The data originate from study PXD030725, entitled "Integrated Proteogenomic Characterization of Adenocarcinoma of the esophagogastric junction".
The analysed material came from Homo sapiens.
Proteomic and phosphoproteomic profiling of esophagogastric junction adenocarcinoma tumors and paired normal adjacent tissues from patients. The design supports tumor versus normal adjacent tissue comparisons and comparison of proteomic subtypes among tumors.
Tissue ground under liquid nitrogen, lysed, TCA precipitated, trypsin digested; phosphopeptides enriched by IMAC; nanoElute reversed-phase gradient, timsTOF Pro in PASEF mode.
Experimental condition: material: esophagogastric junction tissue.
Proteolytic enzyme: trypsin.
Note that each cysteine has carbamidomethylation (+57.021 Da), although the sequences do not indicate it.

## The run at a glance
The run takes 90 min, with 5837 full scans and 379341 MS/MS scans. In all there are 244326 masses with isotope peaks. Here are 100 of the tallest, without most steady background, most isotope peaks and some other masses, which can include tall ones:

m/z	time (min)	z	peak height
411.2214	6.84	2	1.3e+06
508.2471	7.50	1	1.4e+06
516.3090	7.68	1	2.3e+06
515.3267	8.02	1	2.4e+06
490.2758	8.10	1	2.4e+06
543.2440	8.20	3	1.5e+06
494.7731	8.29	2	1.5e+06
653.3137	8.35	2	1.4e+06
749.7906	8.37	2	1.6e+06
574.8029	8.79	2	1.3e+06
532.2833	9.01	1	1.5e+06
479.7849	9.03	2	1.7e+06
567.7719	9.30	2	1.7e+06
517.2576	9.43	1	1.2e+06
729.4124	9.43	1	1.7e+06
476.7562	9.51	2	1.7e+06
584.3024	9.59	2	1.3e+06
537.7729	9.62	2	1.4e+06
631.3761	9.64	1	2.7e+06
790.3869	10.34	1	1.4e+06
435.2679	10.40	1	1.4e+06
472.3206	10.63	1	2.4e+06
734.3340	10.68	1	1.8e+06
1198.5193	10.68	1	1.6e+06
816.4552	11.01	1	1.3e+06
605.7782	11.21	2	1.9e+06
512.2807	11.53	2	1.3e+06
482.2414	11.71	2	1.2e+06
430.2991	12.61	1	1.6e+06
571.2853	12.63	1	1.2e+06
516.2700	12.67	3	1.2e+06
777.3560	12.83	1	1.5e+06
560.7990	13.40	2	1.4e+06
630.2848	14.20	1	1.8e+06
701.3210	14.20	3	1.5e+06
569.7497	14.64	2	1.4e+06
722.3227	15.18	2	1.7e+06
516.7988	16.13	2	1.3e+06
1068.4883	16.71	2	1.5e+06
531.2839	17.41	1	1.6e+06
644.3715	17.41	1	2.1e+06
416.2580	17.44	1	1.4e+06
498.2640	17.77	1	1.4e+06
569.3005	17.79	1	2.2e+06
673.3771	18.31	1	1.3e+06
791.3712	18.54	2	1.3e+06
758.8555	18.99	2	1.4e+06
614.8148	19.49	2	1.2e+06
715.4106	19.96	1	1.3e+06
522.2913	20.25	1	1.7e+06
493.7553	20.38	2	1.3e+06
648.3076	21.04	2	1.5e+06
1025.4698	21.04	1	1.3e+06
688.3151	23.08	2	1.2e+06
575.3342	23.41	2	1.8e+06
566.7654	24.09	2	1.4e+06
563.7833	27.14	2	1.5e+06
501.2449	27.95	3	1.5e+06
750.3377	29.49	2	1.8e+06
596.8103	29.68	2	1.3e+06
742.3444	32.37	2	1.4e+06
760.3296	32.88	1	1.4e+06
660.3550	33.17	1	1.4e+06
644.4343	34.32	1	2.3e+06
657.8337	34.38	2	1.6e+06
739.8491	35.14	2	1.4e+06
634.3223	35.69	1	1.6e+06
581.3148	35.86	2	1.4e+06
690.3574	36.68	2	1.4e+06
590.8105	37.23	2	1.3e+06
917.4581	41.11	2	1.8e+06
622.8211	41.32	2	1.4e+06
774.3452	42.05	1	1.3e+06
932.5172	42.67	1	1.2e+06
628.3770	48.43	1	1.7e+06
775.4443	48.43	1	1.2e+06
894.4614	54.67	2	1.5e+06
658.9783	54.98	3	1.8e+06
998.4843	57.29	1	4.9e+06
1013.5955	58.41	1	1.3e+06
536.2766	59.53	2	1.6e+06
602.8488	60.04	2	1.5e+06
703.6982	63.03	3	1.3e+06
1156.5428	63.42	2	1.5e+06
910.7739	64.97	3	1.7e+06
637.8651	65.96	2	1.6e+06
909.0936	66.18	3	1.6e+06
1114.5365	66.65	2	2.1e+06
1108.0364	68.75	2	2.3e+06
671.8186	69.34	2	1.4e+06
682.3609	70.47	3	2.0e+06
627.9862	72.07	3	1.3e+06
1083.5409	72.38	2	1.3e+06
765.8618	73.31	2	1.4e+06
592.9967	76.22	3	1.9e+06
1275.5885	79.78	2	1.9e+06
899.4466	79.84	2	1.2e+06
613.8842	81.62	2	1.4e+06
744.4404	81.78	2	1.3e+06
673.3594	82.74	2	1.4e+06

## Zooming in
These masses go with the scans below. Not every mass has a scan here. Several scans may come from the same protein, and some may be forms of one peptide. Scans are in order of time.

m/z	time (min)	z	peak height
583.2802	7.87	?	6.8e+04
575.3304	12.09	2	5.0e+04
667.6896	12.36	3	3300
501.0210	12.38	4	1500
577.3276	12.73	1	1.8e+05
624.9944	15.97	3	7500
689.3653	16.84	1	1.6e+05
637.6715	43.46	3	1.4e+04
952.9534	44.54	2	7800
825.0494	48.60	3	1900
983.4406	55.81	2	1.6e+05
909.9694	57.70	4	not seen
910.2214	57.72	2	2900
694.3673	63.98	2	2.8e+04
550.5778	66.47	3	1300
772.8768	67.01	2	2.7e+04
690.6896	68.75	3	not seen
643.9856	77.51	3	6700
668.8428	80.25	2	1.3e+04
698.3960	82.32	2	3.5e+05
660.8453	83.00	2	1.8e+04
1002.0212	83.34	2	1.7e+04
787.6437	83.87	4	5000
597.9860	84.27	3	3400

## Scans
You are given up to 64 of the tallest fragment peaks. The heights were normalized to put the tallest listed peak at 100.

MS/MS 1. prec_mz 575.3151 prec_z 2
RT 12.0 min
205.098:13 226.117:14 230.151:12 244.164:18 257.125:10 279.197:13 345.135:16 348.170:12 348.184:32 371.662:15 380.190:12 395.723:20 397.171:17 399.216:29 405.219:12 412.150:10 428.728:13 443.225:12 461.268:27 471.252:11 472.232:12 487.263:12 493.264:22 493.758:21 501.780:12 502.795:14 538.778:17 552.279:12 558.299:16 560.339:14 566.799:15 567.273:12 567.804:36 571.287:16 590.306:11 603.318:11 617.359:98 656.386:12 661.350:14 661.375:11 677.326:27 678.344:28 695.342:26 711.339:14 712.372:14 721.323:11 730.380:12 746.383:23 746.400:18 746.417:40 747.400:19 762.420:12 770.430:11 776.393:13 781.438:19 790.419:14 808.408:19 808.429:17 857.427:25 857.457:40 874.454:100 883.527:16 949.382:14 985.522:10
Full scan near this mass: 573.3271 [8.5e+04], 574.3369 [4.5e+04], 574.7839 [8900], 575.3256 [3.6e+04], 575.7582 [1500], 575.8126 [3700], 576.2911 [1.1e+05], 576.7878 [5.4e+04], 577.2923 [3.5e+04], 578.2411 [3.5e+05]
Peptide matches:
1) FKQEGVLNSK, probability 0.99
From: Thimet oligopeptidase (THOP1, P52888)
Fragment matches:
| m/z | ion |
|---|---|
| 348.184 | y3 |
| 428.728 | y8-H2O^2 |
| 443.225 | int. KQEG |
| 461.268 | y4 |
| 493.264 | b9-H2O^2 |
| 501.780 | y9^2 |
| 560.339 | y5 |
| 566.799 | p-NH3^2 |
| 617.359 | y6 |
| 746.400 | y7 |
| 857.427 | y8-NH3 |
| 874.454 | y8 |
| 985.522 | b9-H2O |

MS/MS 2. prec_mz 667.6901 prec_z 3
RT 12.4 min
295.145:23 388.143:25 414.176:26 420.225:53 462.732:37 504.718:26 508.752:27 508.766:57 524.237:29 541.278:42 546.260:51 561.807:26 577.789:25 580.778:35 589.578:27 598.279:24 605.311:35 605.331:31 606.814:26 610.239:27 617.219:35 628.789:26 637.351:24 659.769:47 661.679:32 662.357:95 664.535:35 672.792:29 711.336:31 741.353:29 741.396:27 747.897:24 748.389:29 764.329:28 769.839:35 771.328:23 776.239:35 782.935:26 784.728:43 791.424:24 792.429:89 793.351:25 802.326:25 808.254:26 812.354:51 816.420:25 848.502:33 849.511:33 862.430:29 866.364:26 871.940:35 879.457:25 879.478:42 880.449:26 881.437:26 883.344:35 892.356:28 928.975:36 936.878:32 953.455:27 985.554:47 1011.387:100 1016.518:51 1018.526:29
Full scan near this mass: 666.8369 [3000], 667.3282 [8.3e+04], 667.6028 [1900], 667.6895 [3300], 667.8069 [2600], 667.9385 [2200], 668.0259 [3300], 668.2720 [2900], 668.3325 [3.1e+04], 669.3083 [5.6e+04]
Peptide matches:
1) KIEHGALVHHSGTITCLK, probability 0.90
From: p21-activated protein kinase-interacting protein 1 (PAK1IP1, Q9NWT1)
Fragment matches:
| m/z | ion |
|---|---|
| 420.225 | y3 |
| 508.766 | y9^2 |
| 561.807 | b10^2 |
| 605.331 | b11^2 |
| 661.679 | p-H2O^3 |
| 791.424 | b15^2 |
| 792.429 | y7 |
| 848.502 | b8 |
| 849.511 | b8 iso1 |
| 862.430 | y8-NH3 |
| 871.940 | y16-NH3^2 |
| 879.457 | y8 |
| 880.449 | y16^2 |
| 985.554 | b9 |
| 1016.518 | y9 |

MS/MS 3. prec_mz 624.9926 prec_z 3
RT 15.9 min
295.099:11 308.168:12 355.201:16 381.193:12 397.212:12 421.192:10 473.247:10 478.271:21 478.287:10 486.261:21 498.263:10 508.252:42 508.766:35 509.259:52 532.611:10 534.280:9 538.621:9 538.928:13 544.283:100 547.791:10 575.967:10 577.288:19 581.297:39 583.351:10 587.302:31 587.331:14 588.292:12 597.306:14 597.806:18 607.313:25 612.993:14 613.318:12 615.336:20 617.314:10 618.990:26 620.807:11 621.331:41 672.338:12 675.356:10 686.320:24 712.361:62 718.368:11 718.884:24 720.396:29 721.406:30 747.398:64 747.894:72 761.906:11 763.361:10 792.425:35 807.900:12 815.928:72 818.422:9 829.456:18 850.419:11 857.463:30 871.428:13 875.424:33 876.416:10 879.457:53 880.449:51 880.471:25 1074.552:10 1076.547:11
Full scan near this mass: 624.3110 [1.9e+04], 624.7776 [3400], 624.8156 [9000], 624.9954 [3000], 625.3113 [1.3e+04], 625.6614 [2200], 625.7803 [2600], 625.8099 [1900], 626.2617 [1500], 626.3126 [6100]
Against scan 2, this peptide measures about 128.09 Da lighter. The peaks in common include scan 2's y7, y8, y9^2 and y16^2. Shifted by that mass: scan 2's b8 to 720.396 (b7 here), b9 to 857.463 (b8 here).
Peptide matches:
1) IEHGALVHHSGTITCLK, probability 0.99
From: p21-activated protein kinase-interacting protein 1 (PAK1IP1, Q9NWT1)
Fragment matches:
| m/z | ion |
|---|---|
| 508.252 | b5 |
| 508.766 | y9^2 |
| 544.283 | y15^3 |
| 577.288 | y10^2 |
| 587.302 | y16^3 |
| 618.990 | p-H2O^3 |
| 621.331 | b6 |
| 718.368 | y6-NH3 |
| 718.884 | y13^2 |
| 720.396 | b7 |
| 747.398 | y14^2 |
| 747.894 | y14^2 iso1 |
| 792.425 | y7 |
| 815.928 | y15^2 |
| 857.463 | b8 |
| 871.428 | y16-H2O^2 |
| 879.457 | y8 |
| 880.449 | y16^2 |

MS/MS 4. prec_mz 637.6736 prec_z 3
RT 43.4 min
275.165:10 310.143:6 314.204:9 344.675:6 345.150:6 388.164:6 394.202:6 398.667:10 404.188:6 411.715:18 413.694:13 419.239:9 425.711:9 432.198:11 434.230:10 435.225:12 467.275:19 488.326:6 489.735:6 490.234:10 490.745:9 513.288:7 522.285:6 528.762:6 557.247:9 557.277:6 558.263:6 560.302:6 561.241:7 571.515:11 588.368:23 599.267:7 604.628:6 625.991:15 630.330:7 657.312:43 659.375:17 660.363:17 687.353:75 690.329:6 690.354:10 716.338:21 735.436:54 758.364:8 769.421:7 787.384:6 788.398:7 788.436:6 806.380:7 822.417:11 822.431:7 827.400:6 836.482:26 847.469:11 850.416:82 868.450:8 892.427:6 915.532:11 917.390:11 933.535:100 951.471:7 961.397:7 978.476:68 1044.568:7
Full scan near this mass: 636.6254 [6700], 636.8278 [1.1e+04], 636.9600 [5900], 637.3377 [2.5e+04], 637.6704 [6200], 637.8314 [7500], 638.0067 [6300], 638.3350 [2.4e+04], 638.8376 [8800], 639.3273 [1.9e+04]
Peptide matches:
1) YVRPGGGYQPTFTLVQK, probability 0.99
From: Glutathione peroxidase 2 (GPX2, P18283)
Fragment matches:
| m/z | ion |
|---|---|
| 314.204 | int. TLV |
| 419.239 | b3 |
| 425.711 | b8^2 |
| 467.275 | y8^2 |
| 489.735 | b9^2 |
| 560.302 | int. PTFTL |
| 588.368 | y5 |
| 630.330 | b6 |
| 659.375 | int. PTFTLV |
| 687.353 | b7 |
| 735.436 | y6 |
| 822.417 | a8 |
| 836.482 | y7 |
| 850.416 | b8 |
| 915.532 | y8-H2O |
| 933.535 | y8 |
| 978.476 | b9 |
| 1044.568 | y9-NH3 |

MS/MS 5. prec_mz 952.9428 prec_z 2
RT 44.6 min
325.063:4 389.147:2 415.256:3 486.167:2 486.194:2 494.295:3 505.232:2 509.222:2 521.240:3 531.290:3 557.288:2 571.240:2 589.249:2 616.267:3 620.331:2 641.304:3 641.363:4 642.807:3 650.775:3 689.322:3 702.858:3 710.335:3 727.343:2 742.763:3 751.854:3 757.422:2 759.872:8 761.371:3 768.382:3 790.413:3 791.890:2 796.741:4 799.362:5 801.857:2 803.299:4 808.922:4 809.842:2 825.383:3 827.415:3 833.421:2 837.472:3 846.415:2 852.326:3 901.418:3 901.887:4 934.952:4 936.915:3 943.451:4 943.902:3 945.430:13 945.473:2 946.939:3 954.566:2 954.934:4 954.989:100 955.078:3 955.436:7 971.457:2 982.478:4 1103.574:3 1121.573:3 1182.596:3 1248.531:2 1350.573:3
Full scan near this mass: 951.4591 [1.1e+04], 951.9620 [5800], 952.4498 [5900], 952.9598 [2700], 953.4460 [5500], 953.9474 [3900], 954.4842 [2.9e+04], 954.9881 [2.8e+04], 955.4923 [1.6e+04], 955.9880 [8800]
Peptide matches:
1) CEVNGQNEHPVFAYLK, probability 0.90
From: Glutathione peroxidase 2 (GPX2, P18283)
Fragment matches:
| m/z | ion |
|---|---|
| 389.147 | b3 |
| 486.167 | b4-NH3 |
| 494.295 | y4 |
| 641.363 | y5 |
| 1103.574 | y9 |

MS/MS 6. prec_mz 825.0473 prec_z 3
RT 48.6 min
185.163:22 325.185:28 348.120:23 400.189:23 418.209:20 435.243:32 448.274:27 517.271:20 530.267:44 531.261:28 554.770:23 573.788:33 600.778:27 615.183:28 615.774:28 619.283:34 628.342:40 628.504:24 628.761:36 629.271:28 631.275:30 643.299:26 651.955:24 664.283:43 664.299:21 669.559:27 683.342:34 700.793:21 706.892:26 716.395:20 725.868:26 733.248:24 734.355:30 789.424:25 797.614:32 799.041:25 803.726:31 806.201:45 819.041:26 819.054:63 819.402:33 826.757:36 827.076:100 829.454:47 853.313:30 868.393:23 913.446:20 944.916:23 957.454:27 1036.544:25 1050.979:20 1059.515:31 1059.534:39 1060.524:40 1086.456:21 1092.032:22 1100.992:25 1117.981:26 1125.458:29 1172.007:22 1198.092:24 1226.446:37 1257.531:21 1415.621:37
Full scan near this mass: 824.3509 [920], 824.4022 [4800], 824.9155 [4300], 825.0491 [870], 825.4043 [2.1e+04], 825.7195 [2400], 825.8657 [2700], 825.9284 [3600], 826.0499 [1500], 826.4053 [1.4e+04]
Peptide matches:
1) KPPAACAGDMADAASPCSVVNDLR, probability 0.60
From: Thimet oligopeptidase (THOP1, P52888), if the peptide is right
Fragment matches:
| m/z | ion |
|---|---|
| 517.271 | y4 |
| 530.267 | y9^2 |
| 573.788 | y10^2 |
| 600.778 | y11-NH3^2 |
| 664.299 | b14^2 |
| 819.041 | p-H2O^3 |
| 868.393 | b9 |
| 1059.534 | y9 |

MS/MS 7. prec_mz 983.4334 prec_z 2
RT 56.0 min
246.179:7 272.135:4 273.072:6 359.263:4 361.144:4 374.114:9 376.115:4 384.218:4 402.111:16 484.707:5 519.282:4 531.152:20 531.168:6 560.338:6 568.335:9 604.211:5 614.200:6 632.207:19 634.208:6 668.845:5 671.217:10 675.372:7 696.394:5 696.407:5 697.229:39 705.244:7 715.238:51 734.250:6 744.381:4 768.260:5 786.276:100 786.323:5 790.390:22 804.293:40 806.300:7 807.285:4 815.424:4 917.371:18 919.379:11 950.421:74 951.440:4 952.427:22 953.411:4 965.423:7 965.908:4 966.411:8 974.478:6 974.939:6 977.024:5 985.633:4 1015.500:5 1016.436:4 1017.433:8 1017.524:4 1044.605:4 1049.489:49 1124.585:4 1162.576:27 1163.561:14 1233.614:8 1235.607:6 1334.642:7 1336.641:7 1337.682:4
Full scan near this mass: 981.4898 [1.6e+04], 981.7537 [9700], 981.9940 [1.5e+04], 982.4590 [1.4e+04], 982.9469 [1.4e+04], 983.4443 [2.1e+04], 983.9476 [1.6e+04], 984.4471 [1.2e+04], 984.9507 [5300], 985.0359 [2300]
Peptide matches: no confident match

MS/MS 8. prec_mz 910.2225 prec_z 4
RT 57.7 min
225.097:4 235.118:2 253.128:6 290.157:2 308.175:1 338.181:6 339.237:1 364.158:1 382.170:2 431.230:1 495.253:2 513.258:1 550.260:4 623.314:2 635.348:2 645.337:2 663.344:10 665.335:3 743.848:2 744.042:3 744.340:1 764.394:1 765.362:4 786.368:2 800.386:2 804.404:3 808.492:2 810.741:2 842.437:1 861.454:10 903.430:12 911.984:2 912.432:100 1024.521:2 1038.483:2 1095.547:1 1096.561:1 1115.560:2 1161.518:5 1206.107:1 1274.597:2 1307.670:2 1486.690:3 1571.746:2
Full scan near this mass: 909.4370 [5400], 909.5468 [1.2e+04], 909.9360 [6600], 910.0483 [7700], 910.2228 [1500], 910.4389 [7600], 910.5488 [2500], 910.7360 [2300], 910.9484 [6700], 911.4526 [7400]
Peptide matches:
1) ELVLHYQHTSLVQHNDSLNVTLAYPVYAQQR with an M+1 precursor, probability 0.40
2) ELVLHYQHTSLVQHNDSLN[Deamidated]VTLAYPVYAQQR, probability 0.05
3) ELVLHYQHTSLVQHN[Deamidated]DSLNVTLAYPVYAQQR, probability 0.05
Deamidation and a 13C precursor both add about 1 Da.
From: Phosphatidylinositol 3-kinase regulatory subunit alpha (PIK3R1, P27986), if the peptide is right
Fragment matches for the first candidate:
| m/z | ion |
|---|---|
| 431.230 | y3 |
| 665.335 | y5 |
| 764.394 | y6 |
| 861.454 | y7 |
| 1024.521 | y8 |
| 1095.547 | y9 |
| 1206.107 | b21-H2O^2 |

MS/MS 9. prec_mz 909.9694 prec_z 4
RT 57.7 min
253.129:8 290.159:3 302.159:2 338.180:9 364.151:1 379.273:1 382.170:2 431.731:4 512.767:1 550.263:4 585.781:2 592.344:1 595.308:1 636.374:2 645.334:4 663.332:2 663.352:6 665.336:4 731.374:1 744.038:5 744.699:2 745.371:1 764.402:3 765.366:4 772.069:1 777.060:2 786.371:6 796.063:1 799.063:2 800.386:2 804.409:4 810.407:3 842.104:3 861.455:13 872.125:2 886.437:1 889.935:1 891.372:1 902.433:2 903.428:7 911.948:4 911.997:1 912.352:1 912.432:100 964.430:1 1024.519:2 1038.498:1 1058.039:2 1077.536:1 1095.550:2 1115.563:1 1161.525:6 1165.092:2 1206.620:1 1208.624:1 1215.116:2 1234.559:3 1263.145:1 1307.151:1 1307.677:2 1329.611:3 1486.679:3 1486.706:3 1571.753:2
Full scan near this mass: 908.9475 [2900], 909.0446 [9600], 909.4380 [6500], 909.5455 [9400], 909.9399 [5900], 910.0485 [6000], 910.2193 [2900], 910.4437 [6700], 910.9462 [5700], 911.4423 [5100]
Peptide matches:
1) ELVLHYQHTSLVQHNDSLNVTLAYPVYAQQR, probability 0.90
From: Phosphatidylinositol 3-kinase regulatory subunit alpha (PIK3R1, P27986)
Fragment matches:
| m/z | ion |
|---|---|
| 512.767 | y8^2 |
| 592.344 | b5 |
| 665.336 | y5 |
| 764.402 | y6 |
| 810.407 | b21^3 |
| 861.455 | y7 |
| 1024.519 | y8 |
| 1058.039 | b18^2 |
| 1095.550 | y9 |
| 1206.620 | b21-NH3^2 |
| 1208.624 | b10 |
| 1215.116 | b21^2 |
| 1263.145 | b22-NH3^2 |
| 1307.151 | b23^2 |

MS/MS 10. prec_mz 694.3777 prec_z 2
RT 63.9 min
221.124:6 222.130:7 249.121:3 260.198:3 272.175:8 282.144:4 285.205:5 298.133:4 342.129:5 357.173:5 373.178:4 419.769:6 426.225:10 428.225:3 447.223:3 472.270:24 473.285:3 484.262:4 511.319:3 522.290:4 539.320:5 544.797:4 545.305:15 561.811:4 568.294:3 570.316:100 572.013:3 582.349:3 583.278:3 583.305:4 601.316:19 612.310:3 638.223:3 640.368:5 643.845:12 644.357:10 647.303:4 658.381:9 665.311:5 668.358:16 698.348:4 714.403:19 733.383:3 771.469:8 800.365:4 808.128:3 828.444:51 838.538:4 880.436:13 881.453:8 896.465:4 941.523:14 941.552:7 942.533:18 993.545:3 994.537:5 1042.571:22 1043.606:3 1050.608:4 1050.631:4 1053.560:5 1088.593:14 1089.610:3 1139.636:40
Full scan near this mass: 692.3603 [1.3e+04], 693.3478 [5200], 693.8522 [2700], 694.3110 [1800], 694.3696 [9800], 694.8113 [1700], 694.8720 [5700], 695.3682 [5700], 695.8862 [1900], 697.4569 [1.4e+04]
Peptide matches:
1) TFPTINIEPDIK, probability 0.99
From: Glutathione peroxidase 2 (GPX2, P18283)
Fragment matches:
| m/z | ion |
|---|---|
| 221.124 | a2 |
| 249.121 | b2 |
| 260.198 | y2 |
| 342.129 | int. EPD |
| 357.173 | int. NIE |
| 447.223 | b4 |
| 472.270 | y4 |
| 539.320 | int. PTINI |
| 561.811 | y10-NH3^2 |
| 570.316 | y10^2 |
| 583.305 | y5-H2O |
| 601.316 | y5 |
| 643.845 | y11^2 |
| 668.358 | int. PTINIE |
| 714.403 | y6 |
| 828.444 | y7 |
| 941.523 | y8 |
| 1042.571 | y9 |
| 1139.636 | y10 |

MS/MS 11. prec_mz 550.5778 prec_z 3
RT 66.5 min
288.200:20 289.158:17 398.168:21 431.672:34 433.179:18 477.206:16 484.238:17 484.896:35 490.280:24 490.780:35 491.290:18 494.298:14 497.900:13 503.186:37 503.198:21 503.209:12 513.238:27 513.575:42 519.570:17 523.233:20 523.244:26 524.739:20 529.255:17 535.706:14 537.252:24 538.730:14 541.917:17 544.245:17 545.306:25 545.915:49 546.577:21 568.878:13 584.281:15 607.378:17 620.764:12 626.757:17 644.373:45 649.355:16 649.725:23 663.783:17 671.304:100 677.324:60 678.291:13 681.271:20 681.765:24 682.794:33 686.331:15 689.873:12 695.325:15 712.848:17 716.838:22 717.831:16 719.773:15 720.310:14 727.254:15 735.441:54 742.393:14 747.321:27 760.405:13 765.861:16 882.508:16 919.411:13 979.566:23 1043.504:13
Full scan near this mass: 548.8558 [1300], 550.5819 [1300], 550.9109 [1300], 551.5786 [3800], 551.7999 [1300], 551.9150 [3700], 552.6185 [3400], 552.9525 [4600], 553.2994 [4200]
Peptide matches: unassigned

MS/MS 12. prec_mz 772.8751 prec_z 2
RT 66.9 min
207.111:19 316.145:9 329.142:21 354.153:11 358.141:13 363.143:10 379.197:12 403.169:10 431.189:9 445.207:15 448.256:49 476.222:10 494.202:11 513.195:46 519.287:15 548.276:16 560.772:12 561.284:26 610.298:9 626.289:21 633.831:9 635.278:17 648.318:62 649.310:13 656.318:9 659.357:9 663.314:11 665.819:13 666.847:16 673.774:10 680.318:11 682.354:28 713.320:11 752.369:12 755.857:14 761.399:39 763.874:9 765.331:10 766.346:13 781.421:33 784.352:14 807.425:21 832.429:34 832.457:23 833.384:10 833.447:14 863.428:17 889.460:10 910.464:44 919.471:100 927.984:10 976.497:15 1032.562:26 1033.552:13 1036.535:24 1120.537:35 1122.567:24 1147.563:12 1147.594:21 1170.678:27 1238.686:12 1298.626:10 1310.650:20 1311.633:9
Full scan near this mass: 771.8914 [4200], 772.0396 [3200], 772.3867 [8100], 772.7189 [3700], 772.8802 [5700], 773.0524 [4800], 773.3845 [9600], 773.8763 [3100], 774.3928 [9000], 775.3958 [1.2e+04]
Peptide matches:
1) SFYDLSAISLDGEK, probability 0.99
From: Glutathione peroxidase 2 (GPX2, P18283)
Fragment matches:
| m/z | ion |
|---|---|
| 207.111 | a2 |
| 316.145 | y3-NH3 |
| 513.195 | b4 |
| 561.284 | y5 |
| 626.289 | b5 |
| 648.318 | y6 |
| 713.320 | b6 |
| 761.399 | y7 |
| 763.874 | p-H2O^2 |
| 766.346 | b7-H2O |
| 784.352 | b7 |
| 832.429 | y8 |
| 919.471 | y9 |
| 1032.562 | y10 |
| 1147.594 | y11 |
| 1310.650 | y12 |

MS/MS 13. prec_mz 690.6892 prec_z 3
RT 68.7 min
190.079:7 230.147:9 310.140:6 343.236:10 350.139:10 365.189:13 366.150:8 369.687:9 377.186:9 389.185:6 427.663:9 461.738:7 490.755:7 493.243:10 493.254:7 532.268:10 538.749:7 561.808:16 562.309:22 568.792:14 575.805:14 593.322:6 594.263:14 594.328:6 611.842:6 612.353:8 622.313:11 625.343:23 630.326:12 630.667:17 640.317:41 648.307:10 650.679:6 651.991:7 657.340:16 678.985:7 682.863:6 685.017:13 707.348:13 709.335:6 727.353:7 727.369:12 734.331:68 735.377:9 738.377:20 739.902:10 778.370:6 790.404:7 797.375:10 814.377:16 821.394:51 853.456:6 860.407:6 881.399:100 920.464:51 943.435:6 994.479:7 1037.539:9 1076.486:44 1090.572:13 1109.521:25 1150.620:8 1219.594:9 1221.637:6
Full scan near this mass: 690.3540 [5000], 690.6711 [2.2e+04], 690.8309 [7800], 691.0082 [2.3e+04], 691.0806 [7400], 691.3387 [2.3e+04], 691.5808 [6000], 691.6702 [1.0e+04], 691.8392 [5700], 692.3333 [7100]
Peptide matches:
1) TKLEEHLEGIVNIFHQY, probability 0.99
From: Protein S100-A12 (S100A12, P80511)
Fragment matches:
| m/z | ion |
|---|---|
| 230.147 | b2 |
| 310.140 | y2 |
| 343.236 | b3 |
| 369.687 | b6^2 |
| 490.755 | b8^2 |
| 575.805 | b10^2 |
| 594.263 | y4 |
| 625.343 | b11^2 |
| 685.017 | p-NH3^3 |
| 707.348 | y5 |
| 735.377 | y12^2 |
| 738.377 | b6 |
| 821.394 | y6 |
| 920.464 | y7 |
| 1037.539 | b9 |
| 1090.572 | y9 |
| 1150.620 | b10 |
| 1219.594 | y10 |

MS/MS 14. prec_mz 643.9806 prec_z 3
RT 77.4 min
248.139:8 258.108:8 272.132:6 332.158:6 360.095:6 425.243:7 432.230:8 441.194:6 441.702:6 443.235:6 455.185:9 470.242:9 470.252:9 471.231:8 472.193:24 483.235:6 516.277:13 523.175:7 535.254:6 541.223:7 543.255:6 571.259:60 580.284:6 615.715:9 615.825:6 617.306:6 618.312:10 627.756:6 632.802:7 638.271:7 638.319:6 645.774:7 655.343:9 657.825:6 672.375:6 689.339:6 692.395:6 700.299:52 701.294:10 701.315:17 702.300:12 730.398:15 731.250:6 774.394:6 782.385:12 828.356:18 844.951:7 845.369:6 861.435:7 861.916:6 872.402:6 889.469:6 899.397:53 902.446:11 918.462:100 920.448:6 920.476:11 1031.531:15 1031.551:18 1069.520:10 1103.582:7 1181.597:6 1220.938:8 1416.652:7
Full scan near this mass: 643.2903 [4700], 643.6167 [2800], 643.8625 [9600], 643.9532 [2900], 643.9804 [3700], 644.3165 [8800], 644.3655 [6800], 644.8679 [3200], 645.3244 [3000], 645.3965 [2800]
Peptide matches:
1) HGYNVEQALGMLFWHK, probability 0.99
From: REST corepressor 3 (RCOR3, Q9P2K3)
Fragment matches:
| m/z | ion |
|---|---|
| 258.108 | int. EQ |
| 441.194 | b8-H2O^2 |
| 470.252 | y3 |
| 472.193 | b4 |
| 516.277 | y8^2 |
| 535.254 | b10^2 |
| 571.259 | b5 |
| 615.825 | y10^2 |
| 638.319 | p-NH3^3 |
| 700.299 | b6 |
| 730.398 | y5 |
| 828.356 | b7 |
| 861.435 | y6 |
| 899.397 | b8 |
| 918.462 | y7 |
| 1031.551 | y8 |
| 1069.520 | b10 |

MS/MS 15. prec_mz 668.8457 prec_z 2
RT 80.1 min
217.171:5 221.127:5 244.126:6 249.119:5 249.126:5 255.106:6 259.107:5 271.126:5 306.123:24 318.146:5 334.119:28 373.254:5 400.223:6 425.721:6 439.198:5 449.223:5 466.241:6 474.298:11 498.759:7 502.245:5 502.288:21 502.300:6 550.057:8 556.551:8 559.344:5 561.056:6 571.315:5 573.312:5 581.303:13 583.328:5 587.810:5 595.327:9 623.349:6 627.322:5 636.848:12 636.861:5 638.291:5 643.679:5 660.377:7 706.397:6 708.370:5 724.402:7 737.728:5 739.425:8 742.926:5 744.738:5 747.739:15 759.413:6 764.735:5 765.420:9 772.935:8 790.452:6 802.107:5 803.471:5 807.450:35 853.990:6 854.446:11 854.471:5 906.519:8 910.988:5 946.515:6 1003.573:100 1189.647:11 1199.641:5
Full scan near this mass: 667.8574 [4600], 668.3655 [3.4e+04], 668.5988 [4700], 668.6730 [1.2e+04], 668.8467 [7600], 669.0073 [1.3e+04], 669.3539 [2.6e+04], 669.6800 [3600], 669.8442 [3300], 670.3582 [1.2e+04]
Peptide matches:
1) M[Oxidation]WPVFWTVVR, probability 0.99
From: Small integral membrane protein 12 (SMIM12, Q96EX1)
Fragment matches:
| m/z | ion |
|---|---|
| 306.123 | a2 |
| 334.119 | b2 |
| 373.254 | y3 |
| 466.241 | b4-CH4SO |
| 474.298 | y4 |
| 502.288 | y8^2 |
| 595.327 | y9^2 |
| 636.848 | p-CH4SO^2 |
| 660.377 | y5 |
| 807.450 | y6 |
| 906.519 | y7 |
| 1003.573 | y8 |
| 1189.647 | y9 |

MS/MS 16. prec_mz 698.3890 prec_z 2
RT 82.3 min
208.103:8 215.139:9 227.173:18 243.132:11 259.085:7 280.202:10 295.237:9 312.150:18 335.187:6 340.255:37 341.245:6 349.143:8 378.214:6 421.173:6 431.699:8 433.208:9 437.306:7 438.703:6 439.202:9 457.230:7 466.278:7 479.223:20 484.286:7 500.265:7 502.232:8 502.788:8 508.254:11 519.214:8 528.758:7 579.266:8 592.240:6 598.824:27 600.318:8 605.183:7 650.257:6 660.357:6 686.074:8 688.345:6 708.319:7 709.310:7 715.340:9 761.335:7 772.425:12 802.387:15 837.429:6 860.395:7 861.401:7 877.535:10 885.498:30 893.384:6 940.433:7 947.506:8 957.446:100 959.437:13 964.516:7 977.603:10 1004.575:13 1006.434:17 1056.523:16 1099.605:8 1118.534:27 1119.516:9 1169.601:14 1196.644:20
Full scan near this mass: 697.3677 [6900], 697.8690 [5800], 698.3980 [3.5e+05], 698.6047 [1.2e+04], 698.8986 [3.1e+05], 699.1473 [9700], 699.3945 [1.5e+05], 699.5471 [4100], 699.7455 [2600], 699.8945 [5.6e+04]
Peptide matches:
1) IIIVPPIMFESH, probability 0.99
From: 2-hydroxyacylsphingosine 1-beta-galactosyltransferase (UGT8, Q16880)
Fragment matches:
| m/z | ion |
|---|---|
| 227.173 | b2 |
| 340.255 | b3 |
| 479.223 | y8^2 |
| 519.214 | y4 |
| 528.758 | y9^2 |
| 650.257 | y5 |
| 715.340 | int. PPIMFE |
| 860.395 | y7 |
| 861.401 | y7 iso1 |
| 877.535 | b8 |
| 957.446 | y8 |
| 1056.523 | y9 |
| 1169.601 | y10 |

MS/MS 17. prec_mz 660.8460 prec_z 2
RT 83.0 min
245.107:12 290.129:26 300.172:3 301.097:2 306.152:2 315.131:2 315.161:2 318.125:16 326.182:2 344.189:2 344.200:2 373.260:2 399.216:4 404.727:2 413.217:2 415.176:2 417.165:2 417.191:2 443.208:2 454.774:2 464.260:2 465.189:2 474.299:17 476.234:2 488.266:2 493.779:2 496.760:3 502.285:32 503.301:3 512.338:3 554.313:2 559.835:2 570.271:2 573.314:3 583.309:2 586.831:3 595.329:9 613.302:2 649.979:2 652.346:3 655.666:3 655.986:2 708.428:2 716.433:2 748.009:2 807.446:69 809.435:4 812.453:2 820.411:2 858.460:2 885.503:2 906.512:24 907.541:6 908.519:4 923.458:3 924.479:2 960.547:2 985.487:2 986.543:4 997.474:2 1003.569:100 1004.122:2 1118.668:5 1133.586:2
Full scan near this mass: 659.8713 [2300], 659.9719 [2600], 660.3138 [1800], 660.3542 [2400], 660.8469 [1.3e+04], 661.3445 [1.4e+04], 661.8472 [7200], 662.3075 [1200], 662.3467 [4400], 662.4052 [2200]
Compared with scan 15, the neutral mass is about 16.00 Da lighter. The peaks in common include that scan's y4, y6, y7, y8, y8^2 and y9^2. Shifted by that mass: that scan's b2 to 318.125.
Peptide matches:
1) MWPVFWTVVR, probability 0.99
From: Small integral membrane protein 12 (SMIM12, Q96EX1)
Fragment matches:
| m/z | ion |
|---|---|
| 290.129 | a2 |
| 318.125 | b2 |
| 415.176 | b3 |
| 474.299 | y4 |
| 493.779 | y8-NH3^2 |
| 502.285 | y8^2 |
| 595.329 | y9^2 |
| 807.446 | y6 |
| 906.512 | y7 |
| 986.543 | y8-NH3 |
| 1003.569 | y8 |

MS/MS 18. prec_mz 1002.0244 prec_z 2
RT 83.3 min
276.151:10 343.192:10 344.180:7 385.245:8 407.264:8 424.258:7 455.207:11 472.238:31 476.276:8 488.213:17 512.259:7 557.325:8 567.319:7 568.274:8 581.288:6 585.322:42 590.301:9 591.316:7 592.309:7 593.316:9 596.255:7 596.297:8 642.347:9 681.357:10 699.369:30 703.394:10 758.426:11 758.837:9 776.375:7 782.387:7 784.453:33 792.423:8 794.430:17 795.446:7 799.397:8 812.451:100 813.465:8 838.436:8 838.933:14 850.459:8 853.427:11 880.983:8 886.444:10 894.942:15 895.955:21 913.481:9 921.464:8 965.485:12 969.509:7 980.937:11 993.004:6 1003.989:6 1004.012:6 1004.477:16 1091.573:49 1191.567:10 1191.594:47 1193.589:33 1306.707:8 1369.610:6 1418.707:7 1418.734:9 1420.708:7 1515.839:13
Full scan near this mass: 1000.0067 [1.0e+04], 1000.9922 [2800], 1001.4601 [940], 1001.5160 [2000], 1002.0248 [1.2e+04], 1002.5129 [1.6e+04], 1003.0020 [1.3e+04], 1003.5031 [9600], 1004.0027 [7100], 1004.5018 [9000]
Peptide matches:
1) TLQELGGLPEDFLNSLEK, probability 0.99
From: Thimet oligopeptidase (THOP1, P52888)
Fragment matches:
| m/z | ion |
|---|---|
| 276.151 | y2 |
| 343.192 | b3 |
| 455.207 | b4-NH3 |
| 472.238 | b4 |
| 476.276 | y4 |
| 557.325 | a5 |
| 567.319 | b5-H2O |
| 585.322 | b5 |
| 596.297 | y10^2 |
| 642.347 | b6 |
| 681.357 | y12^2 |
| 699.369 | b7 |
| 703.394 | y6 |
| 784.453 | a8 |
| 794.430 | b8-H2O |
| 812.451 | b8 |
| 850.459 | y7 |
| 886.444 | y16-NH3^2 |
| 894.942 | y16^2 |
| 965.485 | y8 |
| 993.004 | p-H2O^2 |
| 1191.594 | y10 |
| 1418.707 | y13 |

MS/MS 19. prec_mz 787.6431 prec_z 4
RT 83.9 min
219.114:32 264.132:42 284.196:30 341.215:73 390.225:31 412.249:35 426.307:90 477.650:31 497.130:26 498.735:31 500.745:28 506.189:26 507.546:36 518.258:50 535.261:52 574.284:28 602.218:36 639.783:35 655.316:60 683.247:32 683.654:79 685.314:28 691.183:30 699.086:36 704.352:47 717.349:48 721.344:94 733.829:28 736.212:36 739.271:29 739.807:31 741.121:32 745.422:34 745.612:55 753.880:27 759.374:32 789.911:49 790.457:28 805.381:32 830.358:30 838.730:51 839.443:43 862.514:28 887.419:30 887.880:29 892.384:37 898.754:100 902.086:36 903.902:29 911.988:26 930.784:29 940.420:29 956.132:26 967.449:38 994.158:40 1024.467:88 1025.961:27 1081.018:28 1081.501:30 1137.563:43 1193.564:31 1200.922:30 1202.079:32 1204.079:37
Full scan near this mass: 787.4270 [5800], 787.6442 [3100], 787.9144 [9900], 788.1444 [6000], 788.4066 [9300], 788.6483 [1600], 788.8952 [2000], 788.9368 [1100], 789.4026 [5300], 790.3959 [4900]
Peptide matches:
1) GLLGIYQELLGLAFHHEEGASAWHEDVR, probability 0.90
From: Thimet oligopeptidase (THOP1, P52888)
Fragment matches:
| m/z | ion |
|---|---|
| 219.114 | y5^3 |
| 284.196 | b3 |
| 341.215 | b4 |
| 518.258 | y4 |
| 655.316 | y5 |
| 745.422 | b7 |
| 830.358 | y14^2 |
| 898.754 | y23^3 |
| 903.902 | y15^2 |
| 1024.467 | y18^2 |
| 1081.018 | y19^2 |
| 1137.563 | y20^2 |
| 1193.564 | y21-NH3^2 |
| 1202.079 | y21^2 |

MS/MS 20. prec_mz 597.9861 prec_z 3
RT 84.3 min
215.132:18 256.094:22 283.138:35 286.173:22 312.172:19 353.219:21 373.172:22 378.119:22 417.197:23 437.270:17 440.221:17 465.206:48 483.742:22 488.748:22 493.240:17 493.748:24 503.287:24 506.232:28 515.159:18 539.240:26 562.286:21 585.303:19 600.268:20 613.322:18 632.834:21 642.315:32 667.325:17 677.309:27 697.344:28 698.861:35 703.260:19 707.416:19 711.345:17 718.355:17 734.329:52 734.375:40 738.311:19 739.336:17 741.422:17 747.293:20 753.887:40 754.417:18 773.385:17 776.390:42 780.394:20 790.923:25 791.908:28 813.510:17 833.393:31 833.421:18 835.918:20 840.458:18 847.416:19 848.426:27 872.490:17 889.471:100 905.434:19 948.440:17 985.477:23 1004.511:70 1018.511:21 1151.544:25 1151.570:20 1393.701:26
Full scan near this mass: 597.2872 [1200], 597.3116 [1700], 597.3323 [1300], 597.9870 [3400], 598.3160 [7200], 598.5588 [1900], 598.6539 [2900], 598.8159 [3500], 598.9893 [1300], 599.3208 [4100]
Peptide matches:
1) LTAIELFDILDHYTK, probability 0.99
From: 2-hydroxyacylsphingosine 1-beta-galactosyltransferase (UGT8, Q16880)
Fragment matches:
| m/z | ion |
|---|---|
| 286.173 | b3 |
| 493.748 | y8-H2O^2 |
| 503.287 | int. IELF |
| 632.834 | y10^2 |
| 697.344 | y11^2 |
| 753.887 | y12^2 |
| 776.390 | y6 |
| 780.394 | y13-H2O^2 |
| 889.471 | y7 |
| 1004.511 | y8 |
| 1151.570 | y9 |
| 1393.701 | y11 |

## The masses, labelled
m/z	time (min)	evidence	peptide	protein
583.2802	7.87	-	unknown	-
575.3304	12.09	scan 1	FKQEGVLNSK	THOP1
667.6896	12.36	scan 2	KIEHGALVHHSGTITCLK	PAK1IP1
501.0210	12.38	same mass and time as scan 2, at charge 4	KIEHGALVHHSGTITCLK	PAK1IP1
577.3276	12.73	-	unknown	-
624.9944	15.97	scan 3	IEHGALVHHSGTITCLK	PAK1IP1
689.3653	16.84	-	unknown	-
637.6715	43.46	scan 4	YVRPGGGYQPTFTLVQK	GPX2
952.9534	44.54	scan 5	CEVNGQNEHPVFAYLK	GPX2
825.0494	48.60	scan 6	KPPAACAGDMADAASPCSVVNDLR (uncertain)	THOP1, if the peptide is right
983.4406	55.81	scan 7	unknown	-
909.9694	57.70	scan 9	ELVLHYQHTSLVQHNDSLNVTLAYPVYAQQR	PIK3R1
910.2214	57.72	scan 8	ELVLHYQHTSLVQHNDSLNVTLAYPVYAQQR with an M+1 precursor (only a guess)	PIK3R1, if the peptide is right
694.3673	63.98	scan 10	TFPTINIEPDIK	GPX2
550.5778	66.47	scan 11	unknown	-
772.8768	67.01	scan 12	SFYDLSAISLDGEK	GPX2
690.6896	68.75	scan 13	TKLEEHLEGIVNIFHQY	S100A12
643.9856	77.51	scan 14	HGYNVEQALGMLFWHK	RCOR3
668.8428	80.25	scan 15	M[Oxidation]WPVFWTVVR	SMIM12
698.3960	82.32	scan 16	IIIVPPIMFESH	UGT8
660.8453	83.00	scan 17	MWPVFWTVVR	SMIM12
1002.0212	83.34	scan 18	TLQELGGLPEDFLNSLEK	THOP1
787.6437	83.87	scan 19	GLLGIYQELLGLAFHHEEGASAWHEDVR	THOP1
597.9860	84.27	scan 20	LTAIELFDILDHYTK	UGT8

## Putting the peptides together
- Scans 1, 18 and 19: 3 peptides of Thimet oligopeptidase (THOP1, P52888). These scans cover residues 192-209, 368-395 and 627-636 of its 689 residues. Scan 6 may belong here too.
- Scans 2 and 3: 2 peptides of p21-activated protein kinase-interacting protein 1 (PAK1IP1, Q9NWT1). These scans cover residues 72-89 of its 392 residues.
- Scans 4, 5, 10 and 12: 4 peptides of Glutathione peroxidase 2 (GPX2, P18283). These scans cover residues 7-20, 88-120 and 172-183 of its 190 residues.
- Scans 16 and 20: 2 peptides of 2-hydroxyacylsphingosine 1-beta-galactosyltransferase (UGT8, Q16880). These scans cover residues 23-34 and 98-112 of its 541 residues.